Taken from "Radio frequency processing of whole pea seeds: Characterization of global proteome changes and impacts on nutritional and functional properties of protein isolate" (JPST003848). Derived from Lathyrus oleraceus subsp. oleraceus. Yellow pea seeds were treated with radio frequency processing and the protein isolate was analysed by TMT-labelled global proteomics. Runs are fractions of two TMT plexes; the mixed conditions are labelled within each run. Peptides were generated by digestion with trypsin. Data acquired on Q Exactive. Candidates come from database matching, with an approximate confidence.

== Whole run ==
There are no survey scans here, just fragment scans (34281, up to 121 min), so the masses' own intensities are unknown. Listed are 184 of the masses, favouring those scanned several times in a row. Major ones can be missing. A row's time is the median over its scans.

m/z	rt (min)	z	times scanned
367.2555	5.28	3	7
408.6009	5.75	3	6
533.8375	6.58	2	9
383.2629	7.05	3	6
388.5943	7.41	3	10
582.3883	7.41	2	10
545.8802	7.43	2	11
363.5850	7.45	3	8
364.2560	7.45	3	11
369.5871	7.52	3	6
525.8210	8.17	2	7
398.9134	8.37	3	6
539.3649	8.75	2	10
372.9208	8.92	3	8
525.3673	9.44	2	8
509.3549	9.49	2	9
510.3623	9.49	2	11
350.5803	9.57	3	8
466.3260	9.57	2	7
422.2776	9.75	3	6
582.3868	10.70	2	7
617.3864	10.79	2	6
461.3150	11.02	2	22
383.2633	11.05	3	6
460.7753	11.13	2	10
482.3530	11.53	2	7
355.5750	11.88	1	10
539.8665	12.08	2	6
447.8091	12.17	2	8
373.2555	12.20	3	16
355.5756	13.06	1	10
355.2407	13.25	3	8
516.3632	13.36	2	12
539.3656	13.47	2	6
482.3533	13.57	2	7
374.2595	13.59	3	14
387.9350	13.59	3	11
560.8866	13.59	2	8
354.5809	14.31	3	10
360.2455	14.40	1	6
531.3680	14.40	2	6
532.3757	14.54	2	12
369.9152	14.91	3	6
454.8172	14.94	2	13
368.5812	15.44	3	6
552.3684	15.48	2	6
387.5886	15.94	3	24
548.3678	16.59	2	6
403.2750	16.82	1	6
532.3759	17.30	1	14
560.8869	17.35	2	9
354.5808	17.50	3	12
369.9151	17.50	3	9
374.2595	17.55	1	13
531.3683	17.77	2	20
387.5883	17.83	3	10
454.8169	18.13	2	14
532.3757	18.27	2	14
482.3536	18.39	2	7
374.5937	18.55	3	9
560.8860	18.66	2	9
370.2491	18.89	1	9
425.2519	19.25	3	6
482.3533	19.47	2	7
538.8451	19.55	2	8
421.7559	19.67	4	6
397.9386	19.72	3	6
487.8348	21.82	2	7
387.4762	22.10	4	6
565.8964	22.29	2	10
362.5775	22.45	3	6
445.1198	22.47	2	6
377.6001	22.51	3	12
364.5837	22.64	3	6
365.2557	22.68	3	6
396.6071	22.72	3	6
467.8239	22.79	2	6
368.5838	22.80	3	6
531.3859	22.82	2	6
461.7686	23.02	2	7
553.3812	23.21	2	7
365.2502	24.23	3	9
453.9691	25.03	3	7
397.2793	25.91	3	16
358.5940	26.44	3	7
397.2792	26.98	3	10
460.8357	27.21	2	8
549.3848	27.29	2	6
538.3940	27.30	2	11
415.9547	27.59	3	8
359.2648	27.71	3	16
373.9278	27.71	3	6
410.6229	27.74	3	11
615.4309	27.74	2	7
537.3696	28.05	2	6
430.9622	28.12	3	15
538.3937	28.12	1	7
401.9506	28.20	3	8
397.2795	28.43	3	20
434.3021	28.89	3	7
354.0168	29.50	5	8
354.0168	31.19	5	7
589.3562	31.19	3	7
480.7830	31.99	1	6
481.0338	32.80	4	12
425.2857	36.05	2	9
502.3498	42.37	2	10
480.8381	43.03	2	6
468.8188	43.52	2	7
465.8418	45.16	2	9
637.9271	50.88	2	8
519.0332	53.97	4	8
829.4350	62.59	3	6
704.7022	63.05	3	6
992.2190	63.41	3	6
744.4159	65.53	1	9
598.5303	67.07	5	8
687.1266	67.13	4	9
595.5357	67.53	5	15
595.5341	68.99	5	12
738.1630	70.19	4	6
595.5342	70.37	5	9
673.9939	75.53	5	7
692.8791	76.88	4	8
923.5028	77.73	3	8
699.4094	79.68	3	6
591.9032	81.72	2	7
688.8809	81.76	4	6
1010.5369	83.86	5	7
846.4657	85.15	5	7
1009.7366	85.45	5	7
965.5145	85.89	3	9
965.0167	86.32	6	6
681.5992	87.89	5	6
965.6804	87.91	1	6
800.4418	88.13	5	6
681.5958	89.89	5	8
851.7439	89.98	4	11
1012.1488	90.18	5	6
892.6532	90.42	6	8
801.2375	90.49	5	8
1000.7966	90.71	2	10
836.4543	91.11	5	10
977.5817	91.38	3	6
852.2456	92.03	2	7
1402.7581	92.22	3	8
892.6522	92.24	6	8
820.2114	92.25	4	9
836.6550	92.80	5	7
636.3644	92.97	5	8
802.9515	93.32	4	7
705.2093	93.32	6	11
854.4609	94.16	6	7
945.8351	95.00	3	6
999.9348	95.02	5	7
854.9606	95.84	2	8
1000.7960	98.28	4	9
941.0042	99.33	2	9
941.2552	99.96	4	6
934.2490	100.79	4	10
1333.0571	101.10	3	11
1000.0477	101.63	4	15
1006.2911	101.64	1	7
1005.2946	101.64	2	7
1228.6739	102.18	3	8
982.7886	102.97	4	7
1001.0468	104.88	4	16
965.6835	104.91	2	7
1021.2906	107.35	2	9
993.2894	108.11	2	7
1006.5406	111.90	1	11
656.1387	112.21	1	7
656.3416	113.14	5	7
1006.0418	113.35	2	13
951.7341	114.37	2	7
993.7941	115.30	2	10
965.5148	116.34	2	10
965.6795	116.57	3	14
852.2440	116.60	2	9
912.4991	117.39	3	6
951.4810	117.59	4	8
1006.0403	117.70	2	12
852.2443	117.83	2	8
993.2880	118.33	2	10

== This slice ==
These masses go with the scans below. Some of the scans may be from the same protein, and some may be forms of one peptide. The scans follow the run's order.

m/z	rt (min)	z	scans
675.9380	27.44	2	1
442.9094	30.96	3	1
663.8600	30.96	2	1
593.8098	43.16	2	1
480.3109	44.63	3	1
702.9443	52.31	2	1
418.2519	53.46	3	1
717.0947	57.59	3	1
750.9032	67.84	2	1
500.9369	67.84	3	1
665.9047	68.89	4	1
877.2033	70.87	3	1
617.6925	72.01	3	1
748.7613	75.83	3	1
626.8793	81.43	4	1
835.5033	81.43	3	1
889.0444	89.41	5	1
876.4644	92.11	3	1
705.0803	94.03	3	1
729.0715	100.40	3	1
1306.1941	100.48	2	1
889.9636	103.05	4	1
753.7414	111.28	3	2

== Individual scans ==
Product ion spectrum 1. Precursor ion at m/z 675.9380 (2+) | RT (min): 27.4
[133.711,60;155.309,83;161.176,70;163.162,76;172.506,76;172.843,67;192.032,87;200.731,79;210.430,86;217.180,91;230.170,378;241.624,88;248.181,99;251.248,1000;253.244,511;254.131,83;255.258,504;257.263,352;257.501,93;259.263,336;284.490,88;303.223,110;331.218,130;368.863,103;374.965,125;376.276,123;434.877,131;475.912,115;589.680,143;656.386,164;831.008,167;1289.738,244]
What each peak is: nothing assigned
Call: no peptide assigned

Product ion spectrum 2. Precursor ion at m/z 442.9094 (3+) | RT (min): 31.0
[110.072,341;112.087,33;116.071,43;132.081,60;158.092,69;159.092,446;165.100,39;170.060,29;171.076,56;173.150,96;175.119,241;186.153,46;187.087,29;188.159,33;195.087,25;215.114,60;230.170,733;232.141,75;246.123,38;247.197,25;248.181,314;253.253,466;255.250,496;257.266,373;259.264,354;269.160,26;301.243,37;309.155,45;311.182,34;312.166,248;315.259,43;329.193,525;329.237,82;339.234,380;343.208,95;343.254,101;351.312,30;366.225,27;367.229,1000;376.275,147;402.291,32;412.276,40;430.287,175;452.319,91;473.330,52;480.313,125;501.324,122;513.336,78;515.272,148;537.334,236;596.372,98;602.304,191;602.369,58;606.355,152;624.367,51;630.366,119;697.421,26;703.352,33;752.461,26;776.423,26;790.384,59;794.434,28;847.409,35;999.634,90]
What each peak is:
imm H 110.07
imm R-17 112.09
y1-17 158.09
imm W 159.09
y3(2+) 165.10
y1 175.12
y2-17 215.11
intact tag 230.17
y2 232.14
y3-18 311.18
y3-17 312.17
y3 329.19
a1 339.23
b1 367.23
a2 452.32
b2 480.31
y4 515.27
b3 537.33
a4 596.37
y5 602.30
b4-18 606.36
b4 624.37
y6 703.35
y7 790.38
b6-18 794.43
y8 847.41
Call: (+229.16)-HIGSTSWPGR
Reliability: firm
Protein: Uncharacterized protein (KIW84_032929, A0A9D4XYV0)

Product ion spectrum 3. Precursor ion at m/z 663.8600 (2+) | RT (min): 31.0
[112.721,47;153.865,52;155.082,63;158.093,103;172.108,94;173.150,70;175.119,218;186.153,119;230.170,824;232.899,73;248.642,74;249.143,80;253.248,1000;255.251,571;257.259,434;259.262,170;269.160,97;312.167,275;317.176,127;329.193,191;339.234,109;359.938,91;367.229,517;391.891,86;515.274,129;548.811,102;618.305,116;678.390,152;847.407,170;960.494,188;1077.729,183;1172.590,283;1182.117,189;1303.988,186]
The same neutral mass as scan 2, in a different charge state and at about the same time. Shared peaks include that scan's b1, y1, y3, y4 and y8.
What each peak is:
y1-17 158.09
y1 175.12
intact tag 230.17
y3-17 312.17
y3 329.19
a1 339.23
b1 367.23
y4 515.27
y8 847.41
y9 960.49
Call: (+229.16)-HIGSTSWPGR
Reliability: firm
Protein: Uncharacterized protein (KIW84_032929, A0A9D4XYV0)

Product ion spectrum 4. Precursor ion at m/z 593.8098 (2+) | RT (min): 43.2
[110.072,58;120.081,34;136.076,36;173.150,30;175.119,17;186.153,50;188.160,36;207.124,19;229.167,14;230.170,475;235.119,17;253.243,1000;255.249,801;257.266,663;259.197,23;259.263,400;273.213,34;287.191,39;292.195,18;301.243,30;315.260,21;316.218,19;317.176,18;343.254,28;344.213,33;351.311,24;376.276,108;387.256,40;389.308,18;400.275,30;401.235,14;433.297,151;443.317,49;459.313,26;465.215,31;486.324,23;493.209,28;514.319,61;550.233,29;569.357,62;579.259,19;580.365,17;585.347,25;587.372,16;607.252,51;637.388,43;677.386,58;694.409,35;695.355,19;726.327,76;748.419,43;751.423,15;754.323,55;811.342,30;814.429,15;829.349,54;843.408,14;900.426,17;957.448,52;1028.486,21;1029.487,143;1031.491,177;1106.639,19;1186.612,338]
What each peak is:
imm F 120.08
intact tag 230.17
a1 259.20
b1 287.19
a2 316.22
b2 344.21
y1 376.28
y2 433.30
a3 465.22
b3 493.21
b4 550.23
a5 579.26
y3 580.37
b5 607.25
y4 637.39
y5-17 677.39
y5 694.41
a6 726.33
b6 754.32
b7 811.34
y6 843.41
y7 900.43
precursor 1186.61
Call: [+229.1629]-GGC[+45.9877]GGFGK[+229.1629]
Reliability: good
Protein: 4-hydroxyphenylpyruvate dioxygenase (KIW84_020466, A0A9D5B8M1)

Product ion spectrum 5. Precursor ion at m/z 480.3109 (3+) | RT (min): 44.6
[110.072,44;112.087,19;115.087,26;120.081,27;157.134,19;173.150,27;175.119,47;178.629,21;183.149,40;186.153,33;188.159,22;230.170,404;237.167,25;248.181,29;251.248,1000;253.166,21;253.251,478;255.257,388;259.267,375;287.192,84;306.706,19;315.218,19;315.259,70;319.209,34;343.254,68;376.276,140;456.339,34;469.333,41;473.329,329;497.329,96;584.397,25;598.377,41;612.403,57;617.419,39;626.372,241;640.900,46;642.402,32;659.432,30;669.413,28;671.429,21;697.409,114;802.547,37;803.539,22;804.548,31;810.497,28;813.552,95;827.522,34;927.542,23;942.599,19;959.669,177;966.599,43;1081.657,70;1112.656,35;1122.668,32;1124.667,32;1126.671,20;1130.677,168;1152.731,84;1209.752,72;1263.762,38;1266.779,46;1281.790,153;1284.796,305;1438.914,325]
What each peak is:
imm R-17 112.09
intact tag 230.17
y2(2+) 237.17
b1 287.19
y3-17(2+) 306.71
y3(2+) 315.22
y1 376.28
a3 469.33
y2 473.33
b3 497.33
a4 598.38
y3-17 612.40
b4 626.37
a5 669.41
b5 697.41
b6 810.50
y5 813.55
y6 942.60
b7 966.60
y8 1152.73
precursor 1438.91
Call: (+229.16)-GPLEALRPK(+229.16)
Reliability: firm
Protein: Uncharacterized protein (KIW84_040264, A0A9D5API2)

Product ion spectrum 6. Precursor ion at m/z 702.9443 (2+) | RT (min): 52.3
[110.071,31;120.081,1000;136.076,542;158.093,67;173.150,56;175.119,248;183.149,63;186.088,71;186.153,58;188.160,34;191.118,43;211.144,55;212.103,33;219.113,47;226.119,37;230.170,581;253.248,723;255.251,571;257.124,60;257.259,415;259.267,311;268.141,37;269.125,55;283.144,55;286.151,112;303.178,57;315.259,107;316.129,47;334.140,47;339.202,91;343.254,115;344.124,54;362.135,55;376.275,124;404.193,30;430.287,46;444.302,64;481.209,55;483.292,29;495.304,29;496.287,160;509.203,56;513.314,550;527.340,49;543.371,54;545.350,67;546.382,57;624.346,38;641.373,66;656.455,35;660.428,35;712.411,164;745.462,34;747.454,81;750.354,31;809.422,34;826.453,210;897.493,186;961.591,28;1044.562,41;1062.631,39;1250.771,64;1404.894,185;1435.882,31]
What each peak is:
intact tag 230.17
a1 315.26
b1 343.25
y1 376.28
b2 444.30
b3-18 527.34
b3 545.35
y3 546.38
y4 660.43
b5 745.46
y5 747.45
y7 961.59
y8 1062.63
Call: (+229.16)-ITTLSNGLK(+229.16)
Reliability: good
Protein: Complex III subunit II (KIW84_045995, A0A9D4XLW6)

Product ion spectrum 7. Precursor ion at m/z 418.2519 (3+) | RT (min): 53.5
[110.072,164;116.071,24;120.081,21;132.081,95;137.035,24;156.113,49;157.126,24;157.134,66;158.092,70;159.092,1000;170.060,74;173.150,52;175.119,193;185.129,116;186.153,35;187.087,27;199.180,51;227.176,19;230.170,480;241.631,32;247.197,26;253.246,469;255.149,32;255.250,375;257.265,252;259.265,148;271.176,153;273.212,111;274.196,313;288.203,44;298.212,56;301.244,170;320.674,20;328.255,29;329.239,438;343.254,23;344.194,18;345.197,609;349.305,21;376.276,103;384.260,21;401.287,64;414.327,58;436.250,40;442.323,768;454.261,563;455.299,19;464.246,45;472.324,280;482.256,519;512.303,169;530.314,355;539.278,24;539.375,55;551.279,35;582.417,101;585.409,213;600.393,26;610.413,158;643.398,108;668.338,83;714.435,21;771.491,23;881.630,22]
What each peak is:
imm H 110.07
int(LA-28) 157.13
y1-17 158.09
imm W 159.09
y1 175.12
int(LA) 185.13
int(LI-28) 199.18
int(LI) 227.18
intact tag 230.17
b2(2+) 241.63
y2-17 271.18
y2 288.20
int(LAL) 298.21
b1 345.20
y3-17 384.26
y3 401.29
a2 454.26
y4-17 455.30
b2-18 464.25
y4 472.32
b2 482.26
y5 585.41
b3 668.34
y6 771.49
Call: (+229.16)-DHWLALIR
Reliability: firm
Protein: Uncharacterized protein (KIW84_032929, A0A9D4XYV0)

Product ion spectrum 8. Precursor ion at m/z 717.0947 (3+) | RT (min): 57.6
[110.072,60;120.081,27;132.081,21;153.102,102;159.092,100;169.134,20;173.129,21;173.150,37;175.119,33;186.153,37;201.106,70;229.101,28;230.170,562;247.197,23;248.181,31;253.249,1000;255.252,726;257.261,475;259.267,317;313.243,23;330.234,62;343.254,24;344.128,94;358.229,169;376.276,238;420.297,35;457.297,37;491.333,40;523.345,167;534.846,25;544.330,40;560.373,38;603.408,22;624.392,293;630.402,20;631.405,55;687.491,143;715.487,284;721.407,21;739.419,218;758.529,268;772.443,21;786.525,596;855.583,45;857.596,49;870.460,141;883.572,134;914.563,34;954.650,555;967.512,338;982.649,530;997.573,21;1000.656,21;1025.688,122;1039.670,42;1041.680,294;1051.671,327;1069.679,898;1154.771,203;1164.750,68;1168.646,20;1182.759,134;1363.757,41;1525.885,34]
What each peak is:
imm F 120.08
int(PM-28) 201.11
int(PM) 229.10
intact tag 230.17
a1 330.23
int(PMD) 344.13
b1 358.23
y1 376.28
y2 523.35
y3 624.39
b8-18(2+) 631.41
a2 687.49
b2 715.49
y4-18 721.41
y4 739.42
a3 758.53
b3 786.53
a4 855.58
y5 870.46
b4 883.57
a5 954.65
y6 967.51
b5 982.65
a6 1041.68
b6-18 1051.67
b6 1069.68
a7 1154.77
b7-18 1164.75
b7 1182.76
y10 1363.76
b10 1525.89
Call: (+229.16)-QK(+229.16)APVSLPMDTFK(+229.16)
Reliability: firm
Protein: Aminoaldehyde dehydrogenase 2, peroxisomal (AMADH2, Q93YB2)

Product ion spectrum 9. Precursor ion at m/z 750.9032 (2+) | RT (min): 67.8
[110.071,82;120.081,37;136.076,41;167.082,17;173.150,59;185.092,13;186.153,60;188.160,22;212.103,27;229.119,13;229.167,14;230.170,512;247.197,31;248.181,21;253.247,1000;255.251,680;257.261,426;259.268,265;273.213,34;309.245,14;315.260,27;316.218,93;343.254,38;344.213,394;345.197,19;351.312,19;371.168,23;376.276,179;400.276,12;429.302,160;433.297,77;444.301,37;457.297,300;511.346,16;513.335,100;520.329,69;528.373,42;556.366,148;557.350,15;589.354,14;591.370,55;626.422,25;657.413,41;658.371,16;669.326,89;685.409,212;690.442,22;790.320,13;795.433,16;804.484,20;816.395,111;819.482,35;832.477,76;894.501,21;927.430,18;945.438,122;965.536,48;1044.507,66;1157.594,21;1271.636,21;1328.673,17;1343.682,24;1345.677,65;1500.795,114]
What each peak is:
imm F 120.08
intact tag 230.17
a1 316.22
b1 344.21
y1 376.28
a2 429.30
y2 433.30
b2 457.30
y3 520.33
a3 528.37
b3 556.37
a4 657.41
y4 669.33
b4 685.41
a5 804.48
y5 816.40
b5 832.48
y6-18 927.43
y6 945.44
y7 1044.51
y8 1157.59
precursor 1500.80
Call: [+229.1629]-NLVEFC[+45.9877]SGK[+229.1629]
Reliability: good
Protein: Uncharacterized protein (KIW84_032929, A0A9D4XYV0)

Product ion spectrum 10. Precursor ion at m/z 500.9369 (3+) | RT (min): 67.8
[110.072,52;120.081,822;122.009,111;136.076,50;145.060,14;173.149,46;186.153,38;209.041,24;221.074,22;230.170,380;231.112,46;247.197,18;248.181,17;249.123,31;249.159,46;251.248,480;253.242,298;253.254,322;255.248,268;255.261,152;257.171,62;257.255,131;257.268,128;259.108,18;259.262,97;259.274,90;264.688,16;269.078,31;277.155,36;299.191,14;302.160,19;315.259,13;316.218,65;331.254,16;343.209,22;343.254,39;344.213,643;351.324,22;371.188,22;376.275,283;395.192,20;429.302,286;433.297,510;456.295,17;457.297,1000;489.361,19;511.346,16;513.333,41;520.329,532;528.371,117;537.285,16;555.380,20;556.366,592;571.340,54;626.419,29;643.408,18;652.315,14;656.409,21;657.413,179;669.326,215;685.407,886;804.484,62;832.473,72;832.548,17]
The same neutral mass as scan 9, at another charge and at about the same time. The peaks in common include that scan's b2, b3, b4, b5, y1, y2, y3 and y4.
What each peak is:
imm F 120.08
int(SG) 145.06
intact tag 230.17
a1 316.22
b1 344.21
y1 376.28
a2 429.30
y2 433.30
b2 457.30
y3 520.33
a3 528.37
b3 556.37
a4 657.41
y4 669.33
b4 685.41
a5 804.48
b5 832.47
Call: [+229.1629]-NLVEFC[+45.9877]SGK[+229.1629]
Reliability: good
Protein: Uncharacterized protein (KIW84_032929, A0A9D4XYV0)

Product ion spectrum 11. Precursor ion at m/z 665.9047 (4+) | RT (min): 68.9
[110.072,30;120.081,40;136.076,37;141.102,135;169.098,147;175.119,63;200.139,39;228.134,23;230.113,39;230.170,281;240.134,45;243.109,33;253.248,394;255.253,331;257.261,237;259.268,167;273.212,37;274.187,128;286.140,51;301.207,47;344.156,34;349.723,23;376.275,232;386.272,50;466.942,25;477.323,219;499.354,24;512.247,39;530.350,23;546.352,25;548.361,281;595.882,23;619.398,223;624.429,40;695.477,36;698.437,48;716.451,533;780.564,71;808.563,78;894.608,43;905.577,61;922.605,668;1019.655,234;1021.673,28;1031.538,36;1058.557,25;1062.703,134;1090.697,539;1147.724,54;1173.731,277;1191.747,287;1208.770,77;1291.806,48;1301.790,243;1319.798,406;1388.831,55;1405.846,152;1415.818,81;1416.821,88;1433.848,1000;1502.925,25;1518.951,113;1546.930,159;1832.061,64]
What each peak is:
int(PA-28) 141.10
int(PA) 169.10
int(IN-28) 200.14
int(IN) 228.13
int(TQ) 230.11
intact tag 230.17
int(PAA) 240.13
int(QN) 243.11
int(IGD) 286.14
int(TQN) 344.16
y5-18(2+) 349.72
y1 376.28
b1 386.27
y2 477.32
b2 499.35
int(PATQN) 512.25
y3-18 530.35
y3 548.36
y4 619.40
b4 695.48
y5-18 698.44
y5 716.45
a5 780.56
b5 808.56
a6 894.61
b6-17 905.58
b6 922.61
b7 1019.66
a8 1062.70
b8 1090.70
b9-18 1173.73
b9 1191.75
a10 1291.81
b10-18 1301.79
b10 1319.80
a11 1405.85
b11-17 1416.82
b11 1433.85
b12 1546.93
b15 1832.06
Call: (+229.16)-RIPVINPATQNIIGDIPAATK(+229.16)
Reliability: firm
Protein: Aminoaldehyde dehydrogenase 2, peroxisomal (AMADH2, Q93YB2)

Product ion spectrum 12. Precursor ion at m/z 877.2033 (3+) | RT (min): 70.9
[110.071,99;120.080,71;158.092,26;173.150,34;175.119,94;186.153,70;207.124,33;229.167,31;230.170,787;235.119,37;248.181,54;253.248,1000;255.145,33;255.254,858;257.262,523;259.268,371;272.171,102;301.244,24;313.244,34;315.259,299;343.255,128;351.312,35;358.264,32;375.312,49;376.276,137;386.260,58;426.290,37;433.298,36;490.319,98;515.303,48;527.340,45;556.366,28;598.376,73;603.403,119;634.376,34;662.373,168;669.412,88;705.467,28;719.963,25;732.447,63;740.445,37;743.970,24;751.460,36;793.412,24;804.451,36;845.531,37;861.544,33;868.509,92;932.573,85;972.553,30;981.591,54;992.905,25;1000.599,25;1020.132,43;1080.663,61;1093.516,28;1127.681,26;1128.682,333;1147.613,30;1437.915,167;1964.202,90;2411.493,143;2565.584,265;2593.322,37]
What each peak is:
intact tag 230.17
a1 315.26
b1 343.26
y1-18 358.26
y1 376.28
b2-64 426.29
y2 433.30
y3 490.32
b3-64 527.34
b4-64 598.38
y4 603.40
a4 634.38
b4 662.37
b5-64 669.41
y5 732.45
b10(2+) 751.46
b6 804.45
y6 845.53
b7-64 868.51
b8-64 981.59
y16(2+) 1020.13
b9-64 1080.66
y9 1128.68
b10-64 1437.92
Call: (+229.16)-IM(+15.99)TAAAQLVK(+229.16)PVSLELGGK(+229.16)
Reliability: firm
Protein: Aminoaldehyde dehydrogenase 2, peroxisomal (AMADH2, Q93YB2)

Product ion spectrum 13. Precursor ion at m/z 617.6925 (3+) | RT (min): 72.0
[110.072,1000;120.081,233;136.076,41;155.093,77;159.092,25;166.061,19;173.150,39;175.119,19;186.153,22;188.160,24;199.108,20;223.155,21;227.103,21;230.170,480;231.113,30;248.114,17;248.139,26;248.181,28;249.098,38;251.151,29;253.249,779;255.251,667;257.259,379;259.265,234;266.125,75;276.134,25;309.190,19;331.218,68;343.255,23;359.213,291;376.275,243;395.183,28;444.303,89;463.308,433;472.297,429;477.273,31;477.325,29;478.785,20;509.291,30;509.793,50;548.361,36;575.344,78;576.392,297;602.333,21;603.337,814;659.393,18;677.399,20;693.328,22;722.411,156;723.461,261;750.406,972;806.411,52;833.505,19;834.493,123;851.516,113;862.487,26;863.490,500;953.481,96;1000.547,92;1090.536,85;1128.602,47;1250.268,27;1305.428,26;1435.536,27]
What each peak is:
imm H 110.07
imm F 120.08
y2-18(2+) 223.16
intact tag 230.17
int(QF-28) 248.14
int(LH) 251.15
int(HQ) 266.13
int(QF) 276.13
a1 331.22
b1 359.21
y1 376.28
a2 444.30
y2 463.31
b2 472.30
a3 575.34
y3 576.39
b3 603.34
a4 722.41
y4 723.46
b4 750.41
y5-18 833.51
y5-17 834.49
y5 851.52
b5 863.49
b6 1000.55
b7 1128.60
Call: (+229.16)-EIMFLHQFLSK(+229.16)
Reliability: firm
Protein: Uncharacterized protein (KIW84_032929, A0A9D4XYV0)

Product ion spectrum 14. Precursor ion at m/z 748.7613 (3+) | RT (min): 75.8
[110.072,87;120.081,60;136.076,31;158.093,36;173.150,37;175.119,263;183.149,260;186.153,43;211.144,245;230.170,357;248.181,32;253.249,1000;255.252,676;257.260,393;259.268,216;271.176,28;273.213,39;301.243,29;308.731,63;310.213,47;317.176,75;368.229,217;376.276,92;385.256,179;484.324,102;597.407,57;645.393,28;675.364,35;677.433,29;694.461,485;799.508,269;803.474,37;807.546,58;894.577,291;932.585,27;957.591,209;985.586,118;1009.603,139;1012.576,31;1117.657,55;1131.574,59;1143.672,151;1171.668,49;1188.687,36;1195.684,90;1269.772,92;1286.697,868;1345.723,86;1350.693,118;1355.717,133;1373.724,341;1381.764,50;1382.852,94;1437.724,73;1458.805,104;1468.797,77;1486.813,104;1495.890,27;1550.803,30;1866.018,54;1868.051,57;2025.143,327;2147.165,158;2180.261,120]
What each peak is:
y1-17 158.09
y1 175.12
intact tag 230.17
y2-17 271.18
int(PIV) 310.21
y3-17 368.23
y3 385.26
y4 484.32
y5 597.41
y6-17 677.43
y6 694.46
b3-64 799.51
y7 807.55
y8 894.58
b4-64 985.59
y9 1009.60
b5-64 1171.67
y10 1195.68
b6-64 1286.70
b6 1350.69
b7-64 1373.72
y11 1381.76
b7 1437.72
b8-64 1486.81
b8 1550.80
y13 1868.05
Call: (+229.16)-M(+15.99)K(+229.16)EWWDSIPIVPIR
Reliability: firm
Protein: Uncharacterized protein (KIW84_032929, A0A9D4XYV0)

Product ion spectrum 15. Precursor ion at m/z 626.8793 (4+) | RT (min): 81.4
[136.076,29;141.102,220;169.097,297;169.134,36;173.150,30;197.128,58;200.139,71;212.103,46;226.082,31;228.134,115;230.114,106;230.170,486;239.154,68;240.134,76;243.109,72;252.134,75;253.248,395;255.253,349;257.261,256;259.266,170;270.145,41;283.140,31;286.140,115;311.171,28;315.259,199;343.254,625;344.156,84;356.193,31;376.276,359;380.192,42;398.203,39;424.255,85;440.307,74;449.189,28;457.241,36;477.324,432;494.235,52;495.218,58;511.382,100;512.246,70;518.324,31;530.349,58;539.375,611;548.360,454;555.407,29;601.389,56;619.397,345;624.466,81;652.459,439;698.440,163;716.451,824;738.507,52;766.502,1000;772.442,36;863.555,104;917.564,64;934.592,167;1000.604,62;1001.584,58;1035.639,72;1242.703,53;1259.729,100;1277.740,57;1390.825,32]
Compared with scan 11, this peptide measures about 156.10 Da lighter. Recurring here: that scan's y1, y2, y3, y4 and y5. Moved by the same mass: scan 11's b2 to 343.25 (b1 here), b4 to 539.38 (b3 here), b5 to 652.46 (b4 here), b6 to 766.50 (b5 here), b7 to 863.56 (b6 here).
What each peak is:
int(PA-28) 141.10
int(PA) 169.10
int(PV-28) 169.13
int(PV) 197.13
int(IN-28) 200.14
int(NP) 212.10
int(IN) 228.13
int(TQ) 230.11
intact tag 230.17
int(PAA) 240.13
int(QN) 243.11
int(PAT-18) 252.13
int(PAT) 270.15
int(NPA) 283.14
int(IGD) 286.14
a1 315.26
b1 343.25
int(TQN) 344.16
int(QNI) 356.19
y1 376.28
int(PATQ) 398.20
int(PVIN) 424.26
b2 440.31
int(TQNI) 457.24
y2 477.32
a3 511.38
int(PATQN) 512.25
y3-18 530.35
b3 539.38
y3 548.36
y4-18 601.39
y4 619.40
a4 624.47
b4 652.46
y5-18 698.44
y5 716.45
a5 738.51
b5 766.50
b6 863.56
b7-17 917.56
b7 934.59
y8 1001.58
b8 1035.64
b10-18 1259.73
b10 1277.74
b11 1390.83
Call: (+229.16)-IPVINPATQNIIGDIPAATK(+229.16)
Reliability: firm
Protein: Aminoaldehyde dehydrogenase 2, peroxisomal (AMADH2, Q93YB2)

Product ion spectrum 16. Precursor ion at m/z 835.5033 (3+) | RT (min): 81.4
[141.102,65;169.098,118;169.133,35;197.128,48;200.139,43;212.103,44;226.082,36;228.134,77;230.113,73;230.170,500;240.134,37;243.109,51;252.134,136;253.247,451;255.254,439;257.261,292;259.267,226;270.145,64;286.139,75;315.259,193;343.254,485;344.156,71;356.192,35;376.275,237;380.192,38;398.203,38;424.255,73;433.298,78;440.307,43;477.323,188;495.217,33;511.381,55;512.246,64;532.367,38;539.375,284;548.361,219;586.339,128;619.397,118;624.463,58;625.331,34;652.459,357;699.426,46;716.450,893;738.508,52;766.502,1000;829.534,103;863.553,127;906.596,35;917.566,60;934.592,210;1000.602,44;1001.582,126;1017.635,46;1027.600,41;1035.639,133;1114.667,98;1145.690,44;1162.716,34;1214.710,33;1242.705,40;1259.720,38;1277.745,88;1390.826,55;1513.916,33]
Same neutral mass as scan 15, in a different charge state and at about the same time. Shared peaks include that scan's b10, b11, y1, y2, y3, y4, y5 and y8.
What each peak is:
int(PA-28) 141.10
int(PA) 169.10
int(PV-28) 169.13
int(PV) 197.13
int(IN-28) 200.14
int(NP) 212.10
int(IN) 228.13
int(TQ) 230.11
intact tag 230.17
int(PAA) 240.13
int(QN) 243.11
int(PAT-18) 252.13
int(PAT) 270.15
int(IGD) 286.14
a1 315.26
b1 343.25
int(TQN) 344.16
int(QNI) 356.19
y1 376.28
int(PATQ) 398.20
int(PVIN) 424.26
b2 440.31
y2 477.32
a3 511.38
int(PATQN) 512.25
b3 539.38
y3 548.36
y4 619.40
a4 624.46
int(PATQNI) 625.33
b4 652.46
y5-17 699.43
y5 716.45
a5 738.51
b5 766.50
y6 829.53
b6 863.55
a7 906.60
b7-17 917.57
b7 934.59
y8 1001.58
b8-18 1017.64
b8 1035.64
y9 1114.67
b9-18 1145.69
b10-18 1259.72
b10 1277.75
b11 1390.83
Call: (+229.16)-IPVINPATQNIIGDIPAATK(+229.16)
Reliability: firm
Protein: Aminoaldehyde dehydrogenase 2, peroxisomal (AMADH2, Q93YB2)

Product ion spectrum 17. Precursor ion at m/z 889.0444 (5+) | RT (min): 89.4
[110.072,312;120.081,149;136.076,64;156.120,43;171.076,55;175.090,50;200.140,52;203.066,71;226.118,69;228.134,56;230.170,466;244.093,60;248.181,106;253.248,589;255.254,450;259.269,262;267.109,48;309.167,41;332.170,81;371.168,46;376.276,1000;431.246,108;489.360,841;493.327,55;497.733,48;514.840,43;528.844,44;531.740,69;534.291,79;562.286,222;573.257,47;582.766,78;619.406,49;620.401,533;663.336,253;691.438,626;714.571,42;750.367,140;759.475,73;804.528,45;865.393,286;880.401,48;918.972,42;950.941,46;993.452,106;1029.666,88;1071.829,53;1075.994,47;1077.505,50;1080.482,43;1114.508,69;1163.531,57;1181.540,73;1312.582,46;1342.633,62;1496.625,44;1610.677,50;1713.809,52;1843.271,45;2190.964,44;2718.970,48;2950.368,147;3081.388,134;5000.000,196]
What each peak is:
imm H 110.07
imm Y 136.08
int(NI-28) 200.14
int(SD) 203.07
int(NI) 228.13
intact tag 230.17
int(DQ) 244.09
int(HE) 267.11
y1 376.28
b2 431.25
y2 489.36
a3 534.29
b3 562.29
y3 620.40
b4 663.34
y4 691.44
b5 750.37
y5 804.53
b6 865.39
b7 993.45
b8 1080.48
b9-18 1163.53
b9 1181.54
b10 1312.58
b12-18 1496.63
b13-17 1610.68
Call: (+229.16)-SNMTSDQSTMDSIVSAQHGLYTVHEMMQIANIAMLK(+229.16)
Reliability: good
Protein: Uncharacterized protein (KIW84_032929, A0A9D4XYV0)

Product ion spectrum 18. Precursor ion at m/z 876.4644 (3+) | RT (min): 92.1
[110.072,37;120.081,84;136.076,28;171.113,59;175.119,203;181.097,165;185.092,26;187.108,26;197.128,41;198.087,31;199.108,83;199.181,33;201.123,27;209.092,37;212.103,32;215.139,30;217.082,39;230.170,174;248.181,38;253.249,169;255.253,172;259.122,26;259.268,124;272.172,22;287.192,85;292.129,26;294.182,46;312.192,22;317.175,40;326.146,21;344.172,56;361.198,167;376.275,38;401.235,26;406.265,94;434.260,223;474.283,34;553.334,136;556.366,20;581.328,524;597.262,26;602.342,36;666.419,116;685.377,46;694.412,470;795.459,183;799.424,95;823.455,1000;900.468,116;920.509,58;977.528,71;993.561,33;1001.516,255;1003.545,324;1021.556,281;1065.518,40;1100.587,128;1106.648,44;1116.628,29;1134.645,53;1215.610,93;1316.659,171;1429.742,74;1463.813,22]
What each peak is:
imm F 120.08
int(PT-28) 171.11
y1 175.12
int(PT-18) 181.10
int(TI-18) 197.13
int(PT) 199.11
int(VT) 201.12
int(TI) 215.14
int(TD) 217.08
intact tag 230.17
b1 287.19
int(PTI-18) 294.18
int(PTI) 312.19
y2-17 344.17
y2 361.20
a2 406.27
b2 434.26
y3 474.28
a3 553.33
b3 581.33
y4 602.34
a4 666.42
y5-64 685.38
b4 694.41
a5 795.46
y6-64 799.42
b5 823.46
y7-64 900.47
b6 920.51
a7 993.56
y8-64 1001.52
b7-18 1003.55
b7 1021.56
y8 1065.52
y9-64 1100.59
a8 1106.65
b8-18 1116.63
b8 1134.65
y10-64 1215.61
y11-64 1316.66
y12-64 1429.74
Call: (+229.16)-GFFIEPTIITDVTTNM(+15.99)QIWR
Reliability: firm
Protein: Aminoaldehyde dehydrogenase 2, peroxisomal (AMADH2, Q93YB2)

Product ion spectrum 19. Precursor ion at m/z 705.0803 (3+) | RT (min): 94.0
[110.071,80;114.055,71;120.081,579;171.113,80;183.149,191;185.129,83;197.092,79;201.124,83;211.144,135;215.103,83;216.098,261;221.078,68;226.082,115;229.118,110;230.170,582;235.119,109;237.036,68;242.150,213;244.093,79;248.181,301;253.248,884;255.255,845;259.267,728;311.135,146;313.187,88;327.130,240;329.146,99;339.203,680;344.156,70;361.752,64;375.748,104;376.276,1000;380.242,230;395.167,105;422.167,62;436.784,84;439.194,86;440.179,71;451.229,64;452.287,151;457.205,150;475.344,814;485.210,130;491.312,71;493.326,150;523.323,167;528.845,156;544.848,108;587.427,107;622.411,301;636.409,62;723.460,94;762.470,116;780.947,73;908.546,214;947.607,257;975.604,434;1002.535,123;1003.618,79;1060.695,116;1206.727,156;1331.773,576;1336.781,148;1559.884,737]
What each peak is:
b1 114.06
imm F 120.08
b2-18 197.09
b2 215.10
intact tag 230.17
int(LGA) 242.15
b3-18 311.14
int(QIA) 313.19
b3 329.15
int(QPI) 339.20
int(TNQ) 344.16
y1 376.28
b4-18 439.19
b4-17 440.18
int(PIQI) 452.29
b4 457.21
y2 475.34
int(PIQIA) 523.32
y3 622.41
int(PIQIAI) 636.41
y4 723.46
y5-18 762.47
y7 908.55
y8-18 1003.62
Call: (+42.01)-ATNQPIQIAILGAGTFVK(+229.16)
Reliability: firm
Protein: Uncharacterized protein (KIW84_057936, A0A9D4X5V0)

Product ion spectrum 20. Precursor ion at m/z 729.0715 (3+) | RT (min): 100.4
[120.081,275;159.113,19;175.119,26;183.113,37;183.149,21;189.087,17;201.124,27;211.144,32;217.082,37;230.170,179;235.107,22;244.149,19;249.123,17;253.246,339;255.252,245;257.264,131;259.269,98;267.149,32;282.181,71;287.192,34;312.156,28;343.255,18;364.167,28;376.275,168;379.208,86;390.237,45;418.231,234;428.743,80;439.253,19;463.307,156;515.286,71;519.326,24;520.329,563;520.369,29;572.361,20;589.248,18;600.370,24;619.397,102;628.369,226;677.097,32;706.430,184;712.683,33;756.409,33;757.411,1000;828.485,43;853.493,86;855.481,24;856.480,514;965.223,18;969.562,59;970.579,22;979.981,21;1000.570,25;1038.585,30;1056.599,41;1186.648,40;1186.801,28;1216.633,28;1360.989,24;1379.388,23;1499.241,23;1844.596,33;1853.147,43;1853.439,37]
What each peak is:
imm F 120.08
int(IS-18) 183.11
int(PL-28) 183.15
int(SE-28) 189.09
int(IS) 201.12
int(PL) 211.14
int(SE) 217.08
intact tag 230.17
int(FS) 235.11
b1 287.19
y1 376.28
a2 390.24
b2 418.23
int(PLEV) 439.25
y2 463.31
b3 515.29
y3 520.33
a4 600.37
y4 619.40
b4 628.37
y5 706.43
b5 757.41
a6 828.49
y6 853.49
b6 856.48
b7 969.56
y7 1000.57
b8-18 1038.59
b8 1056.60
y9 1216.63
Call: (+229.16)-GMPLEVISEFFSVGSK(+229.16)
Reliability: firm
Protein: Monosaccharide-sensing protein 2 (KIW84_050273, A0A9D5ABV3)

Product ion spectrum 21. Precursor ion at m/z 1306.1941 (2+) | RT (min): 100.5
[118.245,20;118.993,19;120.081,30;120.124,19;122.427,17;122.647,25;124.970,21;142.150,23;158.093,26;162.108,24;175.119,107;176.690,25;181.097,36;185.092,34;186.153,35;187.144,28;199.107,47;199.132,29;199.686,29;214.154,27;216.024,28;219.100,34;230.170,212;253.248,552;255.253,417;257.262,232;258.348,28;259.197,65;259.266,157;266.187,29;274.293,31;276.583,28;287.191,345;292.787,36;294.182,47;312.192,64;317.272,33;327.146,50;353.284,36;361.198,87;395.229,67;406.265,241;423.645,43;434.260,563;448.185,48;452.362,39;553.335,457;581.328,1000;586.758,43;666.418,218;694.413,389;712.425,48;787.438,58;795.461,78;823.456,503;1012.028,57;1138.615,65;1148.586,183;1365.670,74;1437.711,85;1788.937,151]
Against scan 18, this peptide measures about 16.00 Da lighter. Recurring here: scan 18's b1, b2, b3, b4, b5, y1 and y2.
What each peak is:
imm F 120.08
y1-17 158.09
y1 175.12
int(PT-18) 181.10
int(PT) 199.11
intact tag 230.17
a1 259.20
b1 287.19
int(PTI-18) 294.18
int(PTI) 312.19
y2 361.20
a2 406.27
b2 434.26
int(TTNM) 448.19
a3 553.34
b3 581.33
a4 666.42
b4 694.41
a5 795.46
b5 823.46
y9 1148.59
y15 1788.94
Call: (+229.16)-GFFIEPTIITDVTTNMQIWR
Reliability: good
Protein: Aminoaldehyde dehydrogenase 2, peroxisomal (AMADH2, Q93YB2)

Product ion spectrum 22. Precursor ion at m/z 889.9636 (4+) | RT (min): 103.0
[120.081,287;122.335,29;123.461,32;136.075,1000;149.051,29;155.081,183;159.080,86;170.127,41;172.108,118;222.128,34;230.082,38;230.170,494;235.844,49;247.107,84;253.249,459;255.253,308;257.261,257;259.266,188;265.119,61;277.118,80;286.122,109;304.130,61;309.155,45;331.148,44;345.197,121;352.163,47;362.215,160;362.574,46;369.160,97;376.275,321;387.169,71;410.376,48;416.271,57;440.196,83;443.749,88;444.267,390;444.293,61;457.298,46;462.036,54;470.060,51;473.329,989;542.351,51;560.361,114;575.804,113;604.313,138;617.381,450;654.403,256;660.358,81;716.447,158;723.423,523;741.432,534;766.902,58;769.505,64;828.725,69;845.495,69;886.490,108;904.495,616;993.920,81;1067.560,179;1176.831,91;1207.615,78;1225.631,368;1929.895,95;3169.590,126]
What each peak is:
imm F 120.08
imm Y 136.08
int(PG) 155.08
intact tag 230.17
int(YT-18) 247.11
int(YT) 265.12
int(FE) 277.12
int(GMP) 286.12
int(MTA) 304.13
b1 345.20
int(GFF) 352.16
y1 376.28
int(PGMT) 387.17
a2 416.27
b2 444.27
y2 473.33
y3-18 542.35
y3 560.36
y4 617.38
b4 654.40
y5 716.45
b5-18 723.42
b5 741.43
y6 845.50
b6-18 886.49
b6 904.50
b7 1067.56
b9-18 1207.62
b9 1225.63
Call: (+229.16)-DVPLSYYTGILGMPGMTAYTGFFEVGSPK(+229.16)
Reliability: good
Protein: Enoyl reductase (ER) domain-containing protein (KIW84_046204, A0A9D4XML2)

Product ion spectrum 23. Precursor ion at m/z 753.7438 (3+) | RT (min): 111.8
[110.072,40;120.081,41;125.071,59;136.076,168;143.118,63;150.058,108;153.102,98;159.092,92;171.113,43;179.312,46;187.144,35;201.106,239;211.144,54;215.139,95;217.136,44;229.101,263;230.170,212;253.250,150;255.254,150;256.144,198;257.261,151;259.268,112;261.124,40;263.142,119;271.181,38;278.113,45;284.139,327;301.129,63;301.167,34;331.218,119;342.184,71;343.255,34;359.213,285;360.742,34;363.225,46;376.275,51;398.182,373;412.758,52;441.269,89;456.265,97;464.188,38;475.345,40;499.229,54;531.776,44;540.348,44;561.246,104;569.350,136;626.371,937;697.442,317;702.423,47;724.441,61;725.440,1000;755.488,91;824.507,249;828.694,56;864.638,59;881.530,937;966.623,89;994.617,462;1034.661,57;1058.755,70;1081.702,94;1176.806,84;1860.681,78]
What each peak is:
imm Y 136.08
int(IG-28) 143.12
y1 150.06
imm W 159.09
int(IG) 171.11
int(IT-28) 187.14
int(PM-28) 201.11
int(PI) 211.14
int(IT) 215.14
int(PM) 229.10
intact tag 230.17
int(PW-28) 256.14
int(YP) 261.12
y2 263.14
int(NY) 278.11
int(PW) 284.14
int(WN) 301.13
a1 331.22
int(PML) 342.18
b1 359.21
int(PWN) 398.18
b2 456.27
int(TPWN) 499.23
int(PWNY) 561.25
b3 569.35
b4 626.37
a5 697.44
b5 725.44
b6 824.51
b7 881.53
a8 966.62
b8 994.62
Call: (+229.16)-EPIGVVGLITPWNYPMLM
Reliability: firm
Protein: Aminoaldehyde dehydrogenase 2, peroxisomal (AMADH2, Q93YB2)

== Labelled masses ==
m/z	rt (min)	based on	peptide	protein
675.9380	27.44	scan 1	unknown	-
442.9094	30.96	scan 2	(+229.16)-HIGSTSWPGR	Uncharacterized protein (A0A9D4XYV0)
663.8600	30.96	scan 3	(+229.16)-HIGSTSWPGR	Uncharacterized protein (A0A9D4XYV0)
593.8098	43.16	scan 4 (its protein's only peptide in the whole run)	[+229.1629]-GGC[+45.9877]GGFGK[+229.1629]	4-hydroxyphenylpyruvate dioxygenase (A0A9D5B8M1) (rests on one peptide)
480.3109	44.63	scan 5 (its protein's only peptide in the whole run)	(+229.16)-GPLEALRPK(+229.16)	Uncharacterized protein (A0A9D5API2) (rests on one peptide)
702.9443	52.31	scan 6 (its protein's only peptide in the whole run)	(+229.16)-ITTLSNGLK(+229.16)	Complex III subunit II (A0A9D4XLW6) (rests on one peptide)
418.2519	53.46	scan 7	(+229.16)-DHWLALIR	Uncharacterized protein (A0A9D4XYV0)
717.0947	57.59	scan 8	(+229.16)-QK(+229.16)APVSLPMDTFK(+229.16)	AMADH2
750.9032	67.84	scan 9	[+229.1629]-NLVEFC[+45.9877]SGK[+229.1629]	Uncharacterized protein (A0A9D4XYV0)
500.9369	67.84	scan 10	[+229.1629]-NLVEFC[+45.9877]SGK[+229.1629]	Uncharacterized protein (A0A9D4XYV0)
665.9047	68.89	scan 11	(+229.16)-RIPVINPATQNIIGDIPAATK(+229.16)	AMADH2
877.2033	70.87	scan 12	(+229.16)-IM(+15.99)TAAAQLVK(+229.16)PVSLELGGK(+229.16)	AMADH2
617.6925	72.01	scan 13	(+229.16)-EIMFLHQFLSK(+229.16)	Uncharacterized protein (A0A9D4XYV0)
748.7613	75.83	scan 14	(+229.16)-M(+15.99)K(+229.16)EWWDSIPIVPIR	Uncharacterized protein (A0A9D4XYV0)
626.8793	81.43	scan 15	(+229.16)-IPVINPATQNIIGDIPAATK(+229.16)	AMADH2
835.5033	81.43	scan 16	(+229.16)-IPVINPATQNIIGDIPAATK(+229.16)	AMADH2
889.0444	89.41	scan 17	(+229.16)-SNMTSDQSTMDSIVSAQHGLYTVHEMMQIANIAMLK(+229.16)	Uncharacterized protein (A0A9D4XYV0)
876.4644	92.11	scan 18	(+229.16)-GFFIEPTIITDVTTNM(+15.99)QIWR	AMADH2
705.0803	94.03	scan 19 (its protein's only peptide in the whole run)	(+42.01)-ATNQPIQIAILGAGTFVK(+229.16)	Uncharacterized protein (A0A9D4X5V0) (rests on one peptide)
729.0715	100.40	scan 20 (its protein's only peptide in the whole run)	(+229.16)-GMPLEVISEFFSVGSK(+229.16)	Monosaccharide-sensing protein 2 (A0A9D5ABV3) (rests on one peptide)
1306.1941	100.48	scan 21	(+229.16)-GFFIEPTIITDVTTNMQIWR	AMADH2
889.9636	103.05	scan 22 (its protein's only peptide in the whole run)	(+229.16)-DVPLSYYTGILGMPGMTAYTGFFEVGSPK(+229.16)	Enoyl reductase (ER) domain-containing protein (A0A9D4XML2) (rests on one peptide)
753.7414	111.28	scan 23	(+229.16)-EPIGVVGLITPWNYPMLM	AMADH2

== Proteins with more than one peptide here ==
- Scans 2, 3, 7, 9, 10, 13, 14 and 17: 6 peptides of Uncharacterized protein (KIW84_032929, A0A9D4XYV0). These scans cover residues 48-56, 225-234, 310-328, 592-627 and 688-701 of its 713 residues.
- Scans 8, 11, 12, 15, 16, 18, 21 and 23: 6 peptides of Aminoaldehyde dehydrogenase 2, peroxisomal (AMADH2, Q93YB2). These scans cover residues 24-44, 132-144, 150-167, 246-264 and 372-391 of its 503 residues.